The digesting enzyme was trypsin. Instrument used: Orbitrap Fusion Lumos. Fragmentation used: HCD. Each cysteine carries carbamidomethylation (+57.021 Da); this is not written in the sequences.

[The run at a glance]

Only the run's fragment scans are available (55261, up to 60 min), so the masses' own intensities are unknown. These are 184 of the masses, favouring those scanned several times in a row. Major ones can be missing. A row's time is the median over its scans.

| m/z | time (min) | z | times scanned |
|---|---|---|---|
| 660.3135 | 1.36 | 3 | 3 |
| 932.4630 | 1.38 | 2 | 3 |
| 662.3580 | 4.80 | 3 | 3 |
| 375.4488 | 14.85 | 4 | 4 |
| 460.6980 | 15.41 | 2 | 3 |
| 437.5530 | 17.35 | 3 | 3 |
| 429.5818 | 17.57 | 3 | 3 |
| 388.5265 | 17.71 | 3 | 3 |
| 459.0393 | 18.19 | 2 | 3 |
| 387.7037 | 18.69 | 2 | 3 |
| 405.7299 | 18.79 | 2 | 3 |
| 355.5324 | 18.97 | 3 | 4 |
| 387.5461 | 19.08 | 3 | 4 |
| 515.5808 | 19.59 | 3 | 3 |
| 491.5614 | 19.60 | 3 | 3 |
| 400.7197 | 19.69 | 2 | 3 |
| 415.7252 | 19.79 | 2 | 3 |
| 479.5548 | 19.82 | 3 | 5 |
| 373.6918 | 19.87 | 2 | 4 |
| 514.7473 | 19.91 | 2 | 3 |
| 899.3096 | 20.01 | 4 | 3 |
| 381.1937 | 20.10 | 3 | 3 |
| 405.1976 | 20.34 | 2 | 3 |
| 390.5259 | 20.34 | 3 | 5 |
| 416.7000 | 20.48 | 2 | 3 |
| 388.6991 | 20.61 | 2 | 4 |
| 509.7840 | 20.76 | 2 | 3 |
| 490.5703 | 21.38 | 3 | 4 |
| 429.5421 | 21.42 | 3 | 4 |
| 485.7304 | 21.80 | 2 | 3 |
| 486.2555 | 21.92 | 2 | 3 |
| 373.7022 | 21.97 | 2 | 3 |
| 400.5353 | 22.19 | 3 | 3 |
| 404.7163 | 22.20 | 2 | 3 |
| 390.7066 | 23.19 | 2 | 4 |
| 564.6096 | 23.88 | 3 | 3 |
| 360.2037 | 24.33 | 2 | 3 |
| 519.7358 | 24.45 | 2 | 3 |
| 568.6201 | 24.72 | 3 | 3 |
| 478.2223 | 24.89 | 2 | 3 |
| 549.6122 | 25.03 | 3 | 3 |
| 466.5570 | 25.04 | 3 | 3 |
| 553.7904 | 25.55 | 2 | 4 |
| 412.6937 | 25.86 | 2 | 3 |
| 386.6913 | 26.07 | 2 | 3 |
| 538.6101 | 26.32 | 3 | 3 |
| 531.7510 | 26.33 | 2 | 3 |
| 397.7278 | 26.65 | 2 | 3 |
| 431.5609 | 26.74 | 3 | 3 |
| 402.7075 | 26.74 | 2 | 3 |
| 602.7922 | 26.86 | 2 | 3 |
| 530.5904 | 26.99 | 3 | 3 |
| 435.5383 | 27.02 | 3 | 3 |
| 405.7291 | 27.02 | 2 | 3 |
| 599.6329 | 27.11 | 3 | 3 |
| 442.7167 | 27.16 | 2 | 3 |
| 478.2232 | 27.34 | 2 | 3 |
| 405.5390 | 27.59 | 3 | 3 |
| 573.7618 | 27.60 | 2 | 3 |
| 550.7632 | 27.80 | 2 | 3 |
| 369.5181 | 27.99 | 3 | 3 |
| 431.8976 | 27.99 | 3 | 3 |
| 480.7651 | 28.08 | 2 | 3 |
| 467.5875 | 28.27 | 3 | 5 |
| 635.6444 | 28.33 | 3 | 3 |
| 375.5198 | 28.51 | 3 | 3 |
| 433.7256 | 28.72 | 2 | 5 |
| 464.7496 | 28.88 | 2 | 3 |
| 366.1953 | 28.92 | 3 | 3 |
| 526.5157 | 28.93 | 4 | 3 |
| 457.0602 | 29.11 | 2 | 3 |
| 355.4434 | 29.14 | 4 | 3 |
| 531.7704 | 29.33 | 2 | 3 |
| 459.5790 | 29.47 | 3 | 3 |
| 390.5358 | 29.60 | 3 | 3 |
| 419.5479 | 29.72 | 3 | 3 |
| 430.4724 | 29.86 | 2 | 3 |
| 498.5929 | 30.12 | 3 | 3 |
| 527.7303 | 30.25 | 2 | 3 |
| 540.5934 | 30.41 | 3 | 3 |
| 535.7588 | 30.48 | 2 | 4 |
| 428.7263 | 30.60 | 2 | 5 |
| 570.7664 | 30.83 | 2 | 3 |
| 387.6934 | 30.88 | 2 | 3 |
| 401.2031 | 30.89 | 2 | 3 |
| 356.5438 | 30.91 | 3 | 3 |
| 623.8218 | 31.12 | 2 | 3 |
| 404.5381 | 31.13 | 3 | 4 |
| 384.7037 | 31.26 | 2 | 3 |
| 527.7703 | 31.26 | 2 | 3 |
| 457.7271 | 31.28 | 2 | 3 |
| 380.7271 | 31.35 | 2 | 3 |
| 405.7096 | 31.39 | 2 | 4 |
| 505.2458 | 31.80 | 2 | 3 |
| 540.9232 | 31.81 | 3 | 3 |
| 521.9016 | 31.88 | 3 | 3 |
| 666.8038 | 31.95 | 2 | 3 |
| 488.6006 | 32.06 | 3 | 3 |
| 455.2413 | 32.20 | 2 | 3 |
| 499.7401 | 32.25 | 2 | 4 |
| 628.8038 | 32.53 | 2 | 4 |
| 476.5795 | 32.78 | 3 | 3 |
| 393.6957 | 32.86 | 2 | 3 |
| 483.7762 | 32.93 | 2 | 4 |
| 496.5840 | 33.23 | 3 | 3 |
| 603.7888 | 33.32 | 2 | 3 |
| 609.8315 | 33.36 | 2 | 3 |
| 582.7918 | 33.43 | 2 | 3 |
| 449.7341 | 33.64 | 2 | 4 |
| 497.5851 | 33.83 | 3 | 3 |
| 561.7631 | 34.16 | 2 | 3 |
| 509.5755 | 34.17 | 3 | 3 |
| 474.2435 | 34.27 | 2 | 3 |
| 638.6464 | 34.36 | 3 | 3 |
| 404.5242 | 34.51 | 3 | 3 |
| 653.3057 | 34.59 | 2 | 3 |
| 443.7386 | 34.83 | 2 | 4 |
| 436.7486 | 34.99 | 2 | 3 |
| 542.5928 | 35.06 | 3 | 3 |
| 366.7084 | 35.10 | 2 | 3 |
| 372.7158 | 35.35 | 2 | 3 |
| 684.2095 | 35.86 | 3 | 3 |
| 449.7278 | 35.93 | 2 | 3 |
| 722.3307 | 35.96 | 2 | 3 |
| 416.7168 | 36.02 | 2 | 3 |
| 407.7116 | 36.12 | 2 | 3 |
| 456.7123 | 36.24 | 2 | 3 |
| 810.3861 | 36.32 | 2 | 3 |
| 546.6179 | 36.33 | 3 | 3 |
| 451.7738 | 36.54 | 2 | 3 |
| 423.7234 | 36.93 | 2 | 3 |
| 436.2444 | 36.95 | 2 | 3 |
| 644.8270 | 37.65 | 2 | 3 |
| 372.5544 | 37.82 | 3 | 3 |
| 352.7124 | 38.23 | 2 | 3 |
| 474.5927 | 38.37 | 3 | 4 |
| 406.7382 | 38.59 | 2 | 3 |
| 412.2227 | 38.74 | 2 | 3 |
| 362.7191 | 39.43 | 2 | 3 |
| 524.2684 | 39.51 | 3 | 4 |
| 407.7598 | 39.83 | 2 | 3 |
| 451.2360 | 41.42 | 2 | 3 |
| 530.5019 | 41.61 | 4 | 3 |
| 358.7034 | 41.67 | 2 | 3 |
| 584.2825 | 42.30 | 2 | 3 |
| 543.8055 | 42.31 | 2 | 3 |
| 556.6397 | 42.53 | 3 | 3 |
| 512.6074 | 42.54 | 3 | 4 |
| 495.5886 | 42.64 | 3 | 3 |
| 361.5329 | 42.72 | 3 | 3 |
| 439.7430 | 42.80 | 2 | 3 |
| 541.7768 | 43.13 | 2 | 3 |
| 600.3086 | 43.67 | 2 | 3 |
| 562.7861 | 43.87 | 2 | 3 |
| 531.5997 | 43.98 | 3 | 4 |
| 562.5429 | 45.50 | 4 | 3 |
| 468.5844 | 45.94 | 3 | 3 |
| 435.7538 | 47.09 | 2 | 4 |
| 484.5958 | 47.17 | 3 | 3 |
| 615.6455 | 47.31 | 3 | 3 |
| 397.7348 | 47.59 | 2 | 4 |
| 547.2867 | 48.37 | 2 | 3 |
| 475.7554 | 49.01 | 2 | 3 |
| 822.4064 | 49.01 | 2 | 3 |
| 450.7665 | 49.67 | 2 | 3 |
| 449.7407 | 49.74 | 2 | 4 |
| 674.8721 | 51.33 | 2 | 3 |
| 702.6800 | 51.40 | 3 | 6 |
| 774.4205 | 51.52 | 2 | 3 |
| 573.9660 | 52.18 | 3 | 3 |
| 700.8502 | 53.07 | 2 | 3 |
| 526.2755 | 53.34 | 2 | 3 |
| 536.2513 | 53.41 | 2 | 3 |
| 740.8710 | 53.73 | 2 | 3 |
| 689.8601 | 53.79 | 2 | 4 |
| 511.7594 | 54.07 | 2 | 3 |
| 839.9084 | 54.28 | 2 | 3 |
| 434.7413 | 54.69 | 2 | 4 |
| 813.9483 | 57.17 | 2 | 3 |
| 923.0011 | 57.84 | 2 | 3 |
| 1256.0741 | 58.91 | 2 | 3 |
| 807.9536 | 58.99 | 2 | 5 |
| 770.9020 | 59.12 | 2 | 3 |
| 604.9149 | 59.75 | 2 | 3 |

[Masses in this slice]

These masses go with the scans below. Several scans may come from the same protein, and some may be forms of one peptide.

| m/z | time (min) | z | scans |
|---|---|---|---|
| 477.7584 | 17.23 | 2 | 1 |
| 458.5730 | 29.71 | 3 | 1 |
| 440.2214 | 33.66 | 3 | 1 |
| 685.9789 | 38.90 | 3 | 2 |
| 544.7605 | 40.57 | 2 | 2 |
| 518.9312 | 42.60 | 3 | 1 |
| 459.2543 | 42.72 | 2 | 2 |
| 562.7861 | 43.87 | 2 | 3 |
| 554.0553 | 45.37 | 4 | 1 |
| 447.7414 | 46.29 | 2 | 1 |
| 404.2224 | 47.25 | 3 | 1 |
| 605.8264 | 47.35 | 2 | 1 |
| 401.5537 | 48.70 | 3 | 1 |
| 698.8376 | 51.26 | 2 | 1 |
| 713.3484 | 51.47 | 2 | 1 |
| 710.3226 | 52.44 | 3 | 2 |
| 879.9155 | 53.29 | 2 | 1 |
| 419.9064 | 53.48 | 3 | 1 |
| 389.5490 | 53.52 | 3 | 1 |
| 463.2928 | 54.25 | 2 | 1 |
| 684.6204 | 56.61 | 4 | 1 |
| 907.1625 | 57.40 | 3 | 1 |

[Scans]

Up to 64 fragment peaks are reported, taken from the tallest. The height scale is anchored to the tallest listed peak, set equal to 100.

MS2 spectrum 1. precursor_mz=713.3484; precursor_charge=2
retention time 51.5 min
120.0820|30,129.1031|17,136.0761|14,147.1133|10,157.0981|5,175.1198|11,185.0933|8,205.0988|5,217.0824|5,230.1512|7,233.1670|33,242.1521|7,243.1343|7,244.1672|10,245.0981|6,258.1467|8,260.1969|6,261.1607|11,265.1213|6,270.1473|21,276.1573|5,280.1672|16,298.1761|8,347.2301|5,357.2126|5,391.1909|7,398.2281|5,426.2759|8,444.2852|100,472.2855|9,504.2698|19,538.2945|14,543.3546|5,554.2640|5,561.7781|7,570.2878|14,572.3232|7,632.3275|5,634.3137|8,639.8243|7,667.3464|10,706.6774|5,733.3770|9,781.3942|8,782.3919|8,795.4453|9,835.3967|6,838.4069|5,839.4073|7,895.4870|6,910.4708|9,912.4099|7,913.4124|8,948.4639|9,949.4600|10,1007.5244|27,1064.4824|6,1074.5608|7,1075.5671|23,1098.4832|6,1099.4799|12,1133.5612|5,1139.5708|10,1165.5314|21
Peak labels:
y1: 147.1133
y2: 276.1573
y4: 504.2698
y5: 632.3275
y6: 733.3770
y8: 949.4600
y9: 1064.4824
y10: 1165.5314
b2: 261.1607
y1-H2O: 129.1031
y2-H2O: 258.1467
a2: 233.1670
immonium F: 120.0820
Best hit: FLTDTDTQLDEK
Conf.: 99%

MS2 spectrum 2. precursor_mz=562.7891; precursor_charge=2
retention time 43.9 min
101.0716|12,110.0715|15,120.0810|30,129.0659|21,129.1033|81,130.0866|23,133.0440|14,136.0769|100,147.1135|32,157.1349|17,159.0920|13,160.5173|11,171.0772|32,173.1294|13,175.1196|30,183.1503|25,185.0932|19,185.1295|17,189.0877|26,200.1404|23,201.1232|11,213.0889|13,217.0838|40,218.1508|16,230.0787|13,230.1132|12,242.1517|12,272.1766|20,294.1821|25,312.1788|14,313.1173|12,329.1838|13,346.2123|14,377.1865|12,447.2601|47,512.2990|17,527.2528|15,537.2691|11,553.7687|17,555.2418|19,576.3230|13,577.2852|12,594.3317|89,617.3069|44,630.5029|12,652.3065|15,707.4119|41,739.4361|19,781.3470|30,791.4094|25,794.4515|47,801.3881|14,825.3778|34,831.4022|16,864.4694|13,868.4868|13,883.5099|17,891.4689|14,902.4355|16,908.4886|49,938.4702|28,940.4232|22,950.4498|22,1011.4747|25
Peak labels:
y1: 147.1135
y2: 218.1508
y3: 346.2123
y4: 447.2601
y5: 594.3317
y6: 707.4119
y7: 794.4515
y8: 908.4886
b2: 217.0838
y1-H2O: 129.1033
y1-NH3: 130.0866
y2-H2O: 200.1404
y2-NH3: 201.1232
y3-NH3: 329.1838
y5-H2O: 576.3230
y8-NH3: 891.4689
b3-H2O: 313.1173
a2: 189.0877
internal-FTQ: 377.1865
immonium Q: 101.0716
immonium F: 120.0810
Best hit: TDNSLFTQAK
Conf.: 99%

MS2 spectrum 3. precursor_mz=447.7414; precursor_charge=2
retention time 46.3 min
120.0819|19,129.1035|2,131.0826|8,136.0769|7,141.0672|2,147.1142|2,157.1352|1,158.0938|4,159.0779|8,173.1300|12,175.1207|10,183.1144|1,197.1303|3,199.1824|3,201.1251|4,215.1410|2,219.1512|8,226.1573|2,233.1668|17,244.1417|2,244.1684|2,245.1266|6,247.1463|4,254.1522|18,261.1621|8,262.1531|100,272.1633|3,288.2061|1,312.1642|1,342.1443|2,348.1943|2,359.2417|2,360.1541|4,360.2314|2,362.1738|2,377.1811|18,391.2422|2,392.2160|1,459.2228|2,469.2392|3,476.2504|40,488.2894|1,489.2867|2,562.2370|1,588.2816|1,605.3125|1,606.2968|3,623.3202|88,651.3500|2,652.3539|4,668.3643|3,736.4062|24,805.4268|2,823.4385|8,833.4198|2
Peak labels:
y1: 175.1207
y2: 262.1531
y3: 377.1811
y4: 476.2504
y5: 623.3202
y5^2: 312.1642
y6: 736.4062
y7: 823.4385
b2: 159.0779
b3: 272.1633
y1-NH3: 158.0938
y2-H2O: 244.1417
y2-NH3: 245.1266
y3-NH3: 360.1541
y4-NH3: 459.2228
y5-H2O: 605.3125
y5-NH3: 606.2968
y7-H2O: 805.4268
b2-H2O: 141.0672
b3-H2O: 254.1522
a2: 131.0826
a3: 244.1684
internal-SL-CO: 173.1300
internal-SL-H2O: 183.1144
internal-SL: 201.1251
internal-FV-CO: 219.1512
internal-LF-CO: 233.1668
internal-FV: 247.1463
internal-LF: 261.1621
internal-SLF: 348.1943
internal-LFV: 360.2314
internal-FVD: 362.1738
immonium F: 120.0819
Best hit: ASLFVDSR
Conf.: 99%

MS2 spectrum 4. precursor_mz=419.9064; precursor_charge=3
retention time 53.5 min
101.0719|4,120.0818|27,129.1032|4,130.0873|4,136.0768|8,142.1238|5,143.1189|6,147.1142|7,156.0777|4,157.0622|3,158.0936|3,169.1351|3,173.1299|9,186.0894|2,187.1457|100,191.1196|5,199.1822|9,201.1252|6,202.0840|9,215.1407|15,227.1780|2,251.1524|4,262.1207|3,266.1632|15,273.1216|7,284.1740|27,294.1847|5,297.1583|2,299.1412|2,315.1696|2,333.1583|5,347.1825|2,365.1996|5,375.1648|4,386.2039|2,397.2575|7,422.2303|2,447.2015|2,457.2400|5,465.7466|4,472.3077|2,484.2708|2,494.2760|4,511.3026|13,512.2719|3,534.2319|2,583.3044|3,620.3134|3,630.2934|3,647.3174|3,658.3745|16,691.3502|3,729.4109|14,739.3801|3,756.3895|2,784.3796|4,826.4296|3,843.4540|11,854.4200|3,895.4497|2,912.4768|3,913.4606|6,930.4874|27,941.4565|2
Peak labels:
y1: 147.1142
y2: 284.1740
y3: 397.2575
y4: 511.3026
y5: 658.3745
y6: 729.4109
y7: 843.4540
y7^2: 422.2303
y8: 930.4874
y8^2: 465.7466
b2: 215.1407
y1-H2O: 129.1032
y1-NH3: 130.0873
y2-H2O: 266.1632
y4-NH3: 494.2760
y7-NH3: 826.4296
y8-H2O: 912.4768
y8-NH3: 913.4606
b5-NH3: 512.2719
a2: 187.1457
internal-NA-CO: 158.0936
internal-IS-CO: 173.1299
internal-NA: 186.0894
internal-LI-CO: 199.1822
internal-IS: 201.1252
internal-SN: 202.0840
internal-LI: 227.1780
internal-IH: 251.1524
internal-FN: 262.1207
internal-SNA: 273.1216
internal-ISN-H2O: 297.1583
internal-ISN: 315.1696
internal-NAF: 333.1583
internal-ISNA: 386.2039
internal-NAFN: 447.2015
immonium F: 120.0818
Best hit: TLISNAFNIHK
Conf.: 99%

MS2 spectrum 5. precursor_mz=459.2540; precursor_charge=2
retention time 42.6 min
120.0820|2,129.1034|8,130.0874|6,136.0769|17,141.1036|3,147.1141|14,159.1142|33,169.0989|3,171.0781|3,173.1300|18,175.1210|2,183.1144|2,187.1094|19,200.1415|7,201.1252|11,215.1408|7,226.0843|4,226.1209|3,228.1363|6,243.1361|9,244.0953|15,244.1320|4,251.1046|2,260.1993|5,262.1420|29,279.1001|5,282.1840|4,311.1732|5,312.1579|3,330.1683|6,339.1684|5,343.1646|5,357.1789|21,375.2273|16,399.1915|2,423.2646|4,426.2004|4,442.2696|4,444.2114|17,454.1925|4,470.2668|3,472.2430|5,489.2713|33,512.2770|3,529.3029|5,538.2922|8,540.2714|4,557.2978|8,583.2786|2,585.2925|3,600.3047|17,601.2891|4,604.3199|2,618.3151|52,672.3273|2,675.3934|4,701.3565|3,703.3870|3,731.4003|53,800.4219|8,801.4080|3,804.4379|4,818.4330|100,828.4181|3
Peak labels:
y1: 147.1141
y2: 262.1420
y3: 375.2273
y4: 489.2713
y5: 618.3151
y6: 731.4003
y7: 818.4330
b2: 187.1094
y1-H2O: 129.1034
y1-NH3: 130.0874
y2-H2O: 244.1320
y4-NH3: 472.2430
y5-H2O: 600.3047
y5-NH3: 601.2891
y7-H2O: 800.4219
y7-NH3: 801.4080
b2-H2O: 169.0989
b3-H2O: 282.1840
a2: 159.1142
internal-SI-CO: 173.1300
internal-SI-H2O: 183.1144
internal-NI-CO: 200.1415
internal-SI: 201.1252
internal-IE-CO: 215.1408
internal-EN-H2O: 226.0843
internal-NI: 228.1363
internal-IE: 243.1361
internal-EN: 244.0953
internal-SIE-H2O: 312.1579
internal-SIE: 330.1683
internal-IEN-H2O: 339.1684
internal-NID: 343.1646
internal-IEN: 357.1789
internal-SIEN: 444.2114
internal-IENI: 470.2668
Best hit: VSIENIDK
Conf.: 99%

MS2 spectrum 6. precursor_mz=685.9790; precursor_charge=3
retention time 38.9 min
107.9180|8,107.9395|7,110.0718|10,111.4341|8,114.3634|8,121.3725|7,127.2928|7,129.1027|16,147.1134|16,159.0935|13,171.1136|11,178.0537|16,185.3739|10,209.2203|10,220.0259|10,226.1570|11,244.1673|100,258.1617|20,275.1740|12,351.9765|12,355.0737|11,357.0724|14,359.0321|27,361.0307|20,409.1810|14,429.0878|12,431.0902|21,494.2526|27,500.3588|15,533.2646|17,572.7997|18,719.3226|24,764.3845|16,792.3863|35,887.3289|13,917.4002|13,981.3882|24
Peak labels:
y1: 147.1134
y2: 244.1673
y5: 533.2646
y7: 719.3226
y9: 981.3882
b4: 494.2526
b7: 792.3863
y1-H2O: 129.1027
y2-H2O: 226.1570
a2: 258.1617
a7: 764.3845
internal-VA: 171.1136
immonium H: 110.0718
immonium W: 159.0935
Best hit: WVAHPSNPSVDM(+15.99)GESSDPK
Conf.: 90%

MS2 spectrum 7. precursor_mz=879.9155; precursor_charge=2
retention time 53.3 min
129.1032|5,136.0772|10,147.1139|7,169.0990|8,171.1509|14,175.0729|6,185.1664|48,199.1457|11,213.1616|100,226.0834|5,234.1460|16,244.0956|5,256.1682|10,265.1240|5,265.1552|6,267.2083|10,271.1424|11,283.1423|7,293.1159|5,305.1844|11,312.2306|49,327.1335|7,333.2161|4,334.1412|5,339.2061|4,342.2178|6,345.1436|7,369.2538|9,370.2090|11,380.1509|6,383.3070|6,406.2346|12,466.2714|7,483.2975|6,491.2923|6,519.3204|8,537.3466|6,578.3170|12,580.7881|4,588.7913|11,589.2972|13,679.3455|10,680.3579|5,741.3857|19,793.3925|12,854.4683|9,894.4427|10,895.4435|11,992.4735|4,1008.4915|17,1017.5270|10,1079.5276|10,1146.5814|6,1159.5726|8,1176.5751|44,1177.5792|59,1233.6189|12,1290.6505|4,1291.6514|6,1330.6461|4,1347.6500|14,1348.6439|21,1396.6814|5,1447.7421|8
Peak labels:
y1: 147.1139
y2: 234.1460
y3: 333.2161
y5: 491.2923
y6: 578.3170
y7: 741.3857
y8: 854.4683
y9: 1017.5270
y10: 1146.5814
y11: 1233.6189
y12: 1396.6814
b2: 175.0729
y1-H2O: 129.1032
b3-H2O: 244.0956
b4-H2O: 345.1436
immonium Y: 136.0772
Best hit: SSSTYSEYIYSGTVSK
Conf.: 99%
Probably co-isolated: VIVVGNPANTNCLTASK (2+), giving b2 213.1616, y3 305.1844, b3 312.2306, y4 406.2346, y5 519.3204, y6 679.3455, y7 793.3925, y8 894.4427, y9 1008.4915, y10 1079.5276, y11 1176.5751, y13 1347.6500

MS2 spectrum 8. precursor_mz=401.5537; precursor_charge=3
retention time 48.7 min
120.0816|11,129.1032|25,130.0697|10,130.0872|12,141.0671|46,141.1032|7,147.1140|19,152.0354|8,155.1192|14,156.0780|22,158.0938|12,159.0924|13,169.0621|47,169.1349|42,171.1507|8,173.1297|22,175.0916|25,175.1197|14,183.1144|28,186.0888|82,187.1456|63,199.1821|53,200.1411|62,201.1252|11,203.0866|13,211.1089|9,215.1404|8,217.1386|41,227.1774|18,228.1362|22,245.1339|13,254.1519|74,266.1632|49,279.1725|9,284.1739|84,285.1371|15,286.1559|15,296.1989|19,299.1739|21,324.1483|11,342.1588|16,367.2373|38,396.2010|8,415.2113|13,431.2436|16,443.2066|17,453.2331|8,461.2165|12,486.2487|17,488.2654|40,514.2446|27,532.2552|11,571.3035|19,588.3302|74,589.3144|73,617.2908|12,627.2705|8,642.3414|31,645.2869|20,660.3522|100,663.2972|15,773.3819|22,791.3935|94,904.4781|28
Peak labels:
y1: 147.1140
y2: 284.1739
y3: 431.2436
y4: 488.2654
y5: 589.3144
y6: 660.3522
y7: 791.3935
y7^2: 396.2010
y8: 904.4781
b2: 186.0888
b3: 299.1739
y1-H2O: 129.1032
y1-NH3: 130.0872
y2-H2O: 266.1632
y5-H2O: 571.3035
y5-H2O^2: 286.1559
y6-H2O: 642.3414
y7-H2O: 773.3819
b2-NH3: 169.0621
a2: 158.0938
internal-MA-CO: 175.0916
internal-II-CO: 199.1821
internal-NI-CO: 200.1411
internal-MA: 203.0866
internal-IM-CO: 217.1386
internal-II: 227.1774
internal-NI: 228.1362
internal-IM: 245.1339
internal-FH: 285.1371
internal-GFH: 342.1588
internal-TGFH: 443.2066
immonium F: 120.0816
Best hit: ANIIMATGFHK
Conf.: 99%

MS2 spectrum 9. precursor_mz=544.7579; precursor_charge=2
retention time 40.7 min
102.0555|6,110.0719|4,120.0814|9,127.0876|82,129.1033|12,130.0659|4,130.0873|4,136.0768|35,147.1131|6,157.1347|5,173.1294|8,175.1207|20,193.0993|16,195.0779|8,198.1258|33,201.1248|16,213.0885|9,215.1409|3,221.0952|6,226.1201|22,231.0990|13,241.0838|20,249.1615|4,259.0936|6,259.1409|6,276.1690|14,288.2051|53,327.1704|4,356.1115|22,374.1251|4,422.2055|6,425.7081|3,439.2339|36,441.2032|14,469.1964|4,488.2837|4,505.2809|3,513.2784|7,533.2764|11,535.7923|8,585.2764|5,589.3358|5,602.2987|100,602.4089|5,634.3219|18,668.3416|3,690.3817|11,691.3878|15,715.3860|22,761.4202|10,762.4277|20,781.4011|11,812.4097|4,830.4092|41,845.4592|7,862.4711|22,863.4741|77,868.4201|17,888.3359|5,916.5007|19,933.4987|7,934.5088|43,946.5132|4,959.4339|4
Peak labels:
y1: 175.1207
y2: 276.1690
y3: 439.2339
y4: 602.2987
y5: 715.3860
y6: 830.4092
b2: 259.0936
b3: 374.1251
y2-NH3: 259.1409
y3-NH3: 422.2055
y4-NH3: 585.2764
y6-H2O: 812.4097
b2-H2O: 241.0838
b3-H2O: 356.1115
b4-H2O: 469.1964
a1: 102.0555
a2: 231.0990
immonium Y: 136.0768
Best hit: EEDIYYTR
Conf.: 90%

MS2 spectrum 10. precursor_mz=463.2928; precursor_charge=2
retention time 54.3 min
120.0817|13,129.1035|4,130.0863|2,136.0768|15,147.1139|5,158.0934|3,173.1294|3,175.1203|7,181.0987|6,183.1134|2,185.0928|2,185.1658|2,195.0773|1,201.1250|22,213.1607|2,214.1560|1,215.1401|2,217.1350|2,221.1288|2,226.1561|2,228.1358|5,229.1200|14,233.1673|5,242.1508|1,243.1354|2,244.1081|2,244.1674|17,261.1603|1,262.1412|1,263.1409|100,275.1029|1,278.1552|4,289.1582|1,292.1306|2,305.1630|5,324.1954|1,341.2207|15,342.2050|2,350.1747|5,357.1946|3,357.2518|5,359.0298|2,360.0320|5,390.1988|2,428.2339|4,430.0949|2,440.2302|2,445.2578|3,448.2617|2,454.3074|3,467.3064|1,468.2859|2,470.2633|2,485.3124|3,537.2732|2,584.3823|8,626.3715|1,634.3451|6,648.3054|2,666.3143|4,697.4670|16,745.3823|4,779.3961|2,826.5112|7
Peak labels:
y1: 147.1139
y2: 244.1674
y3: 357.2518
y4: 485.3124
y5: 584.3823
y6: 697.4670
y7: 826.5112
b2: 229.1200
b3: 342.2050
y1-H2O: 129.1035
y1-NH3: 130.0863
y2-H2O: 226.1561
y4-NH3: 468.2859
b3-H2O: 324.1954
a2: 201.1250
internal-IVQ: 341.2207
internal-IVQL: 454.3074
internal-EIVQ: 470.2633
Best hit: VEIVQLPK
Conf.: 99%

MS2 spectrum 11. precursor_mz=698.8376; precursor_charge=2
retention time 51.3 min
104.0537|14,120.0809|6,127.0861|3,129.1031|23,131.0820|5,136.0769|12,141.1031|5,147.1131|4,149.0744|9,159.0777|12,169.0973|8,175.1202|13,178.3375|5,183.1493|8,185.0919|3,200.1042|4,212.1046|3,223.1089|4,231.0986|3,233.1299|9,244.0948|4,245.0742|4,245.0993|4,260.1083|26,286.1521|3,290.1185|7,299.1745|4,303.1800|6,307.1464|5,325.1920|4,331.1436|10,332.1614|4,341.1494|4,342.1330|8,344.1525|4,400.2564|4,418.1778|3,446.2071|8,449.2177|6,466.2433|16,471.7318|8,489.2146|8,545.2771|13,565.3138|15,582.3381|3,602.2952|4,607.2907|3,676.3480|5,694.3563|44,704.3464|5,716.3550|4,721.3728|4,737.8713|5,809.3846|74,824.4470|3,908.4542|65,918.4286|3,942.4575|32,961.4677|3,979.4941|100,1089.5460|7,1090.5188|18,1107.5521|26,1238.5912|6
Peak labels:
y1: 175.1202
y2: 303.1800
y3: 466.2433
y4: 565.3138
y5: 694.3563
y6: 809.3846
y7: 908.4542
y8: 979.4941
y9: 1107.5521
y10: 1238.5912
b2: 159.0777
b3: 290.1185
b4: 418.1778
b5: 489.2146
y2-NH3: 286.1521
y3-NH3: 449.2177
y5-H2O: 676.3480
y9-H2O: 1089.5460
y9-NH3: 1090.5188
y9-H2O^2: 545.2771
a2: 131.0820
internal-QA: 200.1042
internal-MQ: 260.1083
internal-QAV: 299.1745
internal-AMQ: 331.1436
immonium M: 104.0537
immonium Y: 136.0769
Best hit: SAMQAVDEVYQR
Conf.: 99%

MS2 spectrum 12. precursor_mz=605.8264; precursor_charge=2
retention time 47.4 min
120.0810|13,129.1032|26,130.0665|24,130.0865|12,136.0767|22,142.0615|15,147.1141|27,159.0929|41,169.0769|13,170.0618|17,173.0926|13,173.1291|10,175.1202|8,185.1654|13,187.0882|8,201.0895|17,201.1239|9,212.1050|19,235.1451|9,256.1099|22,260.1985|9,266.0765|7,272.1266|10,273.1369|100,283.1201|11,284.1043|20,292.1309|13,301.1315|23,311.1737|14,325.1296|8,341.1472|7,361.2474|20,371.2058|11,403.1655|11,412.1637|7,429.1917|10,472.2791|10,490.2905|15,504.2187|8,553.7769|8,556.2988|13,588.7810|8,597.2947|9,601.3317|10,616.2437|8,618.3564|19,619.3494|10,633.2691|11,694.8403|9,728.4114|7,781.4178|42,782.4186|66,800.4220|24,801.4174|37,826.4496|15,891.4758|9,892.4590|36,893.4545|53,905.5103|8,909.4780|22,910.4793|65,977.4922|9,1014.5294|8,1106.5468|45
Peak labels:
y1: 147.1141
y3: 371.2058
y7: 826.4496
b2: 201.0895
b3: 272.1266
y1-H2O: 129.1032
y1-NH3: 130.0865
a2: 173.0926
Best hit: AEAINDLIHSK
Conf.: 90%
Probably co-isolated: NWQYQETIK (2+), giving y2 260.1985, b2 301.1315, y3 361.2474, b3 429.1917, y4 490.2905, y6 781.4178, y7 909.4780

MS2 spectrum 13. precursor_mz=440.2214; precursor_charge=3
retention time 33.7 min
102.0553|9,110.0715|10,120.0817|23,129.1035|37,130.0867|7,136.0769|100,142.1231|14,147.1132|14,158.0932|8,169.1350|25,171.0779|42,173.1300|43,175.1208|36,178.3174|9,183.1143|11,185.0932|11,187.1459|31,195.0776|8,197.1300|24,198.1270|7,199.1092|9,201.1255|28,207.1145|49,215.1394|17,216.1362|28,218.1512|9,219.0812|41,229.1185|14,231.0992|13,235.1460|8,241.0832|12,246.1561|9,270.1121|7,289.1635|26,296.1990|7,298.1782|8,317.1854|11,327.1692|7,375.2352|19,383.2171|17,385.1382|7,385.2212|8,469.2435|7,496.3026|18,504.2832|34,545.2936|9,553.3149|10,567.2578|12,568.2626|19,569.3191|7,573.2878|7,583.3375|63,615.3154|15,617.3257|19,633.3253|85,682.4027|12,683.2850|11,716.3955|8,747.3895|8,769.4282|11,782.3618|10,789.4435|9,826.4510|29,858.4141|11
Peak labels:
y1: 175.1208
y2: 246.1561
y3: 383.2171
y4: 496.3026
y5: 583.3375
y6: 682.4027
y7: 769.4282
y7^2: 385.2212
y8: 826.4510
y1-NH3: 158.0932
y9-H2O^2: 469.2435
a2: 207.1145
immonium E: 102.0553
immonium H: 110.0715
immonium Y: 136.0769
Best hit: AYEEGSVSLHAR
Conf.: 99%

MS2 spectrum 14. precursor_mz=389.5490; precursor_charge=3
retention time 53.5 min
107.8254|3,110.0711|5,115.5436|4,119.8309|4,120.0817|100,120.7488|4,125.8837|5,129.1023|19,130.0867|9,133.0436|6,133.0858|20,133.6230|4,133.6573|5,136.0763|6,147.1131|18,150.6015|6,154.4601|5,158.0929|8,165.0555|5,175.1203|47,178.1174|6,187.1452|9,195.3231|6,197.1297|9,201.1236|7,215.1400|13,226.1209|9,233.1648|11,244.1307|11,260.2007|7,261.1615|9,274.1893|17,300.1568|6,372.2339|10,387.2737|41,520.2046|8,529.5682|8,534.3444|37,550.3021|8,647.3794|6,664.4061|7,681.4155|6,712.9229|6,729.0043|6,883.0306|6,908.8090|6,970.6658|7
Peak labels:
y1: 175.1203
y2: 274.1893
y3: 387.2737
y4: 534.3444
b2: 244.1307
y1-NH3: 158.0929
b2-H2O: 226.1209
internal-LF-CO: 233.1648
internal-LF: 261.1615
immonium F: 120.0817
Best hit: DKM(+15.99)ELFLVR
Conf.: 99%

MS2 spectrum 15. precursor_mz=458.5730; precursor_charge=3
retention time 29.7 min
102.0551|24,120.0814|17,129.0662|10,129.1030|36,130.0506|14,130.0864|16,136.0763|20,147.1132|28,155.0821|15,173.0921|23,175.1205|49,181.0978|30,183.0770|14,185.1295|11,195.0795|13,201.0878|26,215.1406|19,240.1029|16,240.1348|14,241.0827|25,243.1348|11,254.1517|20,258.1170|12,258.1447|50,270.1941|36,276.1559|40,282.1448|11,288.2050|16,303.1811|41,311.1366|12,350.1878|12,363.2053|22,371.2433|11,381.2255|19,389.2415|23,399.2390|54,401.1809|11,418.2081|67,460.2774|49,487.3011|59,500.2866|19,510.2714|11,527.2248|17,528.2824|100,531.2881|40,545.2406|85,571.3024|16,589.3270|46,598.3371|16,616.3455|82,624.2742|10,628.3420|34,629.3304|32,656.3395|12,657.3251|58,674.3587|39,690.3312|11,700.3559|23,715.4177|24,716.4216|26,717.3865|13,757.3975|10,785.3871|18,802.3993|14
Peak labels:
y1: 147.1132
y2: 276.1559
y3: 389.2415
y4: 460.2774
y5: 589.3270
y6: 717.3865
b2: 270.1941
b3: 399.2390
b4: 528.2824
b5: 657.3251
b6: 785.3871
y1-H2O: 129.1030
y1-NH3: 130.0864
y2-H2O: 258.1447
y5-H2O: 571.3024
y6-NH3: 700.3559
y6-H2O^2: 350.1878
b3-H2O: 381.2255
b4-H2O: 510.2714
a3: 371.2433
a4: 500.2866
a5: 629.3304
immonium E: 102.0551
Best hit: RLEEEQEALEK
Conf.: 99%

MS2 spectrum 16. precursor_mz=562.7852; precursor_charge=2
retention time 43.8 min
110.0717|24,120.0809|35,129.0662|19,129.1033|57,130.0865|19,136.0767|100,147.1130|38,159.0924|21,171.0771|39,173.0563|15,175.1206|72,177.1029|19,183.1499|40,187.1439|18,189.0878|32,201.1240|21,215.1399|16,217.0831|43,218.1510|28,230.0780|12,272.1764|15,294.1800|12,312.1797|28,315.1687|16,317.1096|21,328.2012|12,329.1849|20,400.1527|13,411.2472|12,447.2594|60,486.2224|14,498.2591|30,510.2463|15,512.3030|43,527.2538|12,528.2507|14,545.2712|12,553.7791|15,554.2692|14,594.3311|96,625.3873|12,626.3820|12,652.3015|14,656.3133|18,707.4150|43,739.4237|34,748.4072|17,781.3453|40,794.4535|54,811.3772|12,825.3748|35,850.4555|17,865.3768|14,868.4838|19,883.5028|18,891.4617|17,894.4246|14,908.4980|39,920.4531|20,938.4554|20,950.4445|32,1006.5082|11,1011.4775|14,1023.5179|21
Same precursor as scan 2 and at about the same time. Shared peaks include scan 2's b2, y1, y2, y4, y5, y6, y7 and y8.
Peak labels:
y1: 147.1130
y2: 218.1510
y4: 447.2594
y5: 594.3311
y6: 707.4150
y7: 794.4535
y8: 908.4980
y9: 1023.5179
b2: 217.0831
y1-H2O: 129.1033
y1-NH3: 130.0865
y2-NH3: 201.1240
y3-H2O: 328.2012
y3-NH3: 329.1849
y8-NH3: 891.4617
b4-H2O: 400.1527
a2: 189.0878
precursor-H2O^2: 553.7791
precursor-NH3^2: 554.2692
internal-NSL: 315.1687
internal-DNS: 317.1096
immonium F: 120.0809
Best hit: TDNSLFTQAK
Conf.: 99%

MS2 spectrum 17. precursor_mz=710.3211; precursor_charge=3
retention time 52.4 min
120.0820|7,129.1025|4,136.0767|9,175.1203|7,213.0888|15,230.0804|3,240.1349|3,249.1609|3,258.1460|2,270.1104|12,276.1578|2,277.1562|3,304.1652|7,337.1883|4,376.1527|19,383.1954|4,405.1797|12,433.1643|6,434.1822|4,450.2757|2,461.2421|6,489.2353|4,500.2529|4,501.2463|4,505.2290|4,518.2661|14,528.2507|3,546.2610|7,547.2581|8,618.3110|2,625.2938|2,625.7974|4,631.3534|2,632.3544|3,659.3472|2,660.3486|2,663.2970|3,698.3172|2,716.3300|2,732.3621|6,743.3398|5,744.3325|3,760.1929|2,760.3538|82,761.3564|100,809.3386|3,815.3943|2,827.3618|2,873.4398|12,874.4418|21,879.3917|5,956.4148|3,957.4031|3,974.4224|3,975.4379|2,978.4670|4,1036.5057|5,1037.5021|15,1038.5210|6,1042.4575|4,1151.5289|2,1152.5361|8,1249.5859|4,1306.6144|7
Peak labels:
y2: 276.1578
y4: 505.2290
y5: 618.3110
y6: 732.3621
y7: 879.3917
y8: 1042.4575
y11^2: 716.3300
b2: 258.1460
b6: 698.3172
b7: 827.3618
b8: 974.4224
b10^2: 625.7974
y1-H2O: 129.1025
y7-CH4SO: 815.3943
b2-H2O: 240.1349
b7-H2O: 809.3386
b7-H2O^2: 405.1797
b8-H2O: 956.4148
b8-NH3: 957.4031
immonium F: 120.0820
immonium Y: 136.0767
Best hit: EKNPNDEFIYM(+15.99)NLNDEK
Conf.: 90%

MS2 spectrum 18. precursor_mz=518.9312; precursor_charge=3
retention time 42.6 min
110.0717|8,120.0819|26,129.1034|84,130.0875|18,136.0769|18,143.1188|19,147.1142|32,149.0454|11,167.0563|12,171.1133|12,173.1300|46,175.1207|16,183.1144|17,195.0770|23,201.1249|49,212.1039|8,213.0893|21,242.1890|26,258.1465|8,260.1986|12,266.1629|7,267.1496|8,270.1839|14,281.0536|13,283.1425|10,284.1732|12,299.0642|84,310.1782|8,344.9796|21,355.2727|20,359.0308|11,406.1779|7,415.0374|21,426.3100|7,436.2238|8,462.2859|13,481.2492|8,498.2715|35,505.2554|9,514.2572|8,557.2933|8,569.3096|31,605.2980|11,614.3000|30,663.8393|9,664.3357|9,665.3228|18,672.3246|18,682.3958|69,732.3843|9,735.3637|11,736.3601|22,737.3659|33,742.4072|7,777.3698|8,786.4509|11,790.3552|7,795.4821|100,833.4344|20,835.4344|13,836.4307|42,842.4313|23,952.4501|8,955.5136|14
Peak labels:
y1: 147.1142
y6: 732.3843
y7: 833.4344
y9^2: 514.2572
y11^2: 614.3000
y12^2: 663.8393
y1-H2O: 129.1034
y1-NH3: 130.0875
y2-H2O: 258.1465
y9-H2O^2: 505.2554
y11-H2O^2: 605.2980
b3-H2O: 310.1782
a2: 201.1249
immonium H: 110.0717
y12^2 isotope: 664.3357
Best hit: EVVAEGHTIEDVEK
Conf.: 90%

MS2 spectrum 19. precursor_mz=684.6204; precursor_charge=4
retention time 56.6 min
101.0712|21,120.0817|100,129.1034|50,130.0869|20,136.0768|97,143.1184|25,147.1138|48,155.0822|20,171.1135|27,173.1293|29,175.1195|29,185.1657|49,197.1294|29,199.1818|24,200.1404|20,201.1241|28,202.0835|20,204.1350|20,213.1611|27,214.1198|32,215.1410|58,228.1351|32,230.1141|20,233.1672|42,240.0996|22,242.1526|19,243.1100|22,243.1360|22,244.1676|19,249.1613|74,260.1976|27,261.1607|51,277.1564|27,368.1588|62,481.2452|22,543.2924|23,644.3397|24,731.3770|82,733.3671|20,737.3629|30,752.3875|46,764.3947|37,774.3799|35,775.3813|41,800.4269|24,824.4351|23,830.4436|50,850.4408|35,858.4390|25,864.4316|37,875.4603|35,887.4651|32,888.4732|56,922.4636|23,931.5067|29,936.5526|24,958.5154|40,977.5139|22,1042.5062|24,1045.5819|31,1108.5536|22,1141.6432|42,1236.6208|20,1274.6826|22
Peak labels:
y1: 147.1138
y2: 260.1976
y9: 1045.5819
y11: 1274.6826
y15^2: 858.4390
b6: 737.3629
b7: 850.4408
b13^2: 731.3770
y1-H2O: 129.1034
y1-NH3: 130.0869
b8-H2O: 931.5067
immonium Q: 101.0712
Best hit: HKNEVEIVAVNDLTQSSTLM(+15.99)HLLK
Conf.: 90%

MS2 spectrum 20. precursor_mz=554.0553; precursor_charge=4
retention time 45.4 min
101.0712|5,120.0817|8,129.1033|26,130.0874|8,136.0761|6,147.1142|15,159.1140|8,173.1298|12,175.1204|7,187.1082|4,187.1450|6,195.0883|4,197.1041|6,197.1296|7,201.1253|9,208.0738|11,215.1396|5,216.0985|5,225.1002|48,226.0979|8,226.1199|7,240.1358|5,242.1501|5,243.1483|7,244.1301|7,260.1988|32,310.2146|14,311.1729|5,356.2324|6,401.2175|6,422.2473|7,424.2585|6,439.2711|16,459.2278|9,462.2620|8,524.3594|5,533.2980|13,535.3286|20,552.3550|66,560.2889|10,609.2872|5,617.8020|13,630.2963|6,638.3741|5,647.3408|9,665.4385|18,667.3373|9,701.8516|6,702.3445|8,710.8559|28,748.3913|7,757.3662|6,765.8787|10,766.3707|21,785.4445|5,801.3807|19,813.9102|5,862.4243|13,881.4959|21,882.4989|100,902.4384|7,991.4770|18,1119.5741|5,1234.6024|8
Peak labels:
y1: 147.1142
y2: 260.1988
y4: 462.2620
y5: 533.2980
y6: 647.3408
y7: 748.3913
y9: 991.4770
y10: 1119.5741
y10^2: 560.2889
y11: 1234.6024
y11^2: 617.8020
y12^2: 667.3373
y13^2: 710.8559
b2: 243.1483
b4: 439.2711
b5: 552.3550
b6: 665.4385
y1-H2O: 129.1033
y1-NH3: 130.0874
y11-NH3^2: 609.2872
y13-H2O^2: 701.8516
y13-NH3^2: 702.3445
y14-H2O^2: 765.8787
y14-NH3^2: 766.3707
b2-NH3: 226.1199
b4-NH3: 422.2473
b5-NH3: 535.3286
a5: 524.3594
internal-SV-CO: 159.1140
internal-SV: 187.1082
internal-PV: 197.1296
internal-QS: 216.0985
internal-LQ: 242.1501
internal-DK: 244.1301
internal-PVL: 310.2146
internal-NPV: 311.1729
internal-NPVL: 424.2585
immonium Q: 101.0712
Best hit: KNPVLLQSVDKENTNASDLK
Conf.: 99%

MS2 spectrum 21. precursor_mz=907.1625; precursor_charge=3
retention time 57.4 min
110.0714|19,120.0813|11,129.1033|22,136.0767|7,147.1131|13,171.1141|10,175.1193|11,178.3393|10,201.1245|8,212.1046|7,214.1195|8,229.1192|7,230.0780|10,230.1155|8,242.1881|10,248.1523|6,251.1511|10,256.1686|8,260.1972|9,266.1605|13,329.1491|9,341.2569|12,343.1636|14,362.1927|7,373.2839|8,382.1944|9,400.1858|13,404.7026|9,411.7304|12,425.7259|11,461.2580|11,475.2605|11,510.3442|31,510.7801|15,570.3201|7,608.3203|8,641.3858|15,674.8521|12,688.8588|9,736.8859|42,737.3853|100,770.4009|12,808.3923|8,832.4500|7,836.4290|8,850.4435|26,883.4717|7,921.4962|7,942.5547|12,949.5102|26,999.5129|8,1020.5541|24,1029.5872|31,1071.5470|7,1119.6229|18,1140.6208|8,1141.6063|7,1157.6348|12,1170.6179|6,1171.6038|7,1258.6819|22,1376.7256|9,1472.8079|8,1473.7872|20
Against scan 19, this peptide measures about 15.99 Da lighter. Shared peaks include that scan's b7, y1 and y2. Shifted by that mass: scan 19's y9 to 1029.5872, y11 to 1258.6819.
Peak labels:
y1: 147.1131
y2: 260.1972
y3: 373.2839
y4: 510.3442
y5: 641.3858
y8: 942.5547
y9: 1029.5872
y10: 1157.6348
y11: 1258.6819
y21^2: 1170.6179
b2: 266.1605
b5: 608.3203
b7: 850.4435
b7^2: 425.7259
b8: 949.5102
b8^2: 475.2605
b9: 1020.5541
b9^2: 510.7801
b10: 1119.6229
b12^2: 674.8521
y1-H2O: 129.1033
y2-H2O: 242.1881
y10-NH3: 1140.6208
y10-H2O^2: 570.3201
b2-H2O: 248.1523
b3-H2O: 362.1927
internal-VA: 171.1141
internal-EV-CO: 201.1245
internal-TQ-H2O: 212.1046
internal-VN: 214.1195
internal-EV: 229.1192
internal-ND: 230.0780
internal-TQ: 230.1155
internal-HL: 251.1511
internal-VND: 329.1491
internal-NEV: 343.1636
internal-LMH: 382.1944
internal-AVND: 400.1858
immonium H: 110.0714
Best hit: HKNEVEIVAVNDLTQSSTLMHLLK
Conf.: 99%

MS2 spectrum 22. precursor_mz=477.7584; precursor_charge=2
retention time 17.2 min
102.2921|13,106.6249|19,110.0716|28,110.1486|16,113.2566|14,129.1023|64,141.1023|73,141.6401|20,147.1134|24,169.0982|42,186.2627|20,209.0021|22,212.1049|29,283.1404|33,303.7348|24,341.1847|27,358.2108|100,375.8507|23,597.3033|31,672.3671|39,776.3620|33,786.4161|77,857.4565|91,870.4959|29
Peak labels:
y1: 147.1134
y3: 358.2108
y6: 672.3671
y7: 786.4161
y8: 857.4565
b2: 169.0982
b3: 283.1404
b6: 597.3033
y1-H2O: 129.1023
y3-NH3: 341.1847
a2: 141.1023
internal-NP: 212.1049
Best hit: PANSLNPNK
Conf.: 99%

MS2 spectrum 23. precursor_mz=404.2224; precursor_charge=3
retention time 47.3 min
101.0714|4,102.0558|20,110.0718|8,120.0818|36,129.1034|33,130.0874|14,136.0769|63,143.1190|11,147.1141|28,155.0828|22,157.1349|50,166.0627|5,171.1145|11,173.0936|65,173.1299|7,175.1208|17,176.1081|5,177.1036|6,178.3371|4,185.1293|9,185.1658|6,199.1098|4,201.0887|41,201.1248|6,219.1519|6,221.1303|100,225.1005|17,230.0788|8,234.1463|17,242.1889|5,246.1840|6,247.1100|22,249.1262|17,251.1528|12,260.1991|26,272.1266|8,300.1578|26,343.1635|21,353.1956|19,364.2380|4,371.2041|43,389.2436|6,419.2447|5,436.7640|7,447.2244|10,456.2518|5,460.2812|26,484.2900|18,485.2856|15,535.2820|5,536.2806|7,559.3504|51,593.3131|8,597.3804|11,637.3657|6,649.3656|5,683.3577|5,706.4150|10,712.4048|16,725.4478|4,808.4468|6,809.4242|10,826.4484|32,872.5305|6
The same neutral mass as scan 12, at another charge and at about the same time. Shared peaks include that scan's b2, b3, y1, y3 and y7.
Peak labels:
y1: 147.1141
y2: 234.1463
y3: 371.2041
y4: 484.2900
y5: 597.3804
y6: 712.4048
y7: 826.4484
b2: 201.0887
b3: 272.1266
y1-H2O: 129.1034
y1-NH3: 130.0874
y3-H2O: 353.1956
y3-H2O^2: 177.1036
y7-NH3: 809.4242
a2: 173.0936
internal-IND: 343.1635
internal-LIH: 364.2380
internal-INDL: 456.2518
immonium E: 102.0558
immonium H: 110.0718
Best hit: AEAINDLIHSK
Conf.: 99%

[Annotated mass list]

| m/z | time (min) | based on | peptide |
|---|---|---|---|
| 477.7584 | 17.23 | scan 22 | PANSLNPNK |
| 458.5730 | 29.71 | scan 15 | RLEEEQEALEK |
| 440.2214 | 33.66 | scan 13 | AYEEGSVSLHAR |
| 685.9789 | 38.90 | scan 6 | WVAHPSNPSVDM(+15.99)GESSDPK |
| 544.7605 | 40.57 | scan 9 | EEDIYYTR |
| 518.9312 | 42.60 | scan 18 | EVVAEGHTIEDVEK |
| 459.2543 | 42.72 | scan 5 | VSIENIDK |
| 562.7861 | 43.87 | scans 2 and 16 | TDNSLFTQAK |
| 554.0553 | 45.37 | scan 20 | KNPVLLQSVDKENTNASDLK |
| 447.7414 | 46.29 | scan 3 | ASLFVDSR |
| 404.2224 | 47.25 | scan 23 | AEAINDLIHSK |
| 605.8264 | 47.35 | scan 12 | AEAINDLIHSK |
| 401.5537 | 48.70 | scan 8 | ANIIMATGFHK |
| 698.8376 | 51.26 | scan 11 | SAMQAVDEVYQR |
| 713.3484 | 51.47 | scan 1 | FLTDTDTQLDEK |
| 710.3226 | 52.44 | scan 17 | EKNPNDEFIYM(+15.99)NLNDEK |
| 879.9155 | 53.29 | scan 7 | SSSTYSEYIYSGTVSK |
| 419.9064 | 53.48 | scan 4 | TLISNAFNIHK |
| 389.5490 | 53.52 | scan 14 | DKM(+15.99)ELFLVR |
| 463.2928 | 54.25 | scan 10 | VEIVQLPK |
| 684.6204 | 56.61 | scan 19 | HKNEVEIVAVNDLTQSSTLM(+15.99)HLLK |
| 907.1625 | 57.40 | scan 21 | HKNEVEIVAVNDLTQSSTLMHLLK |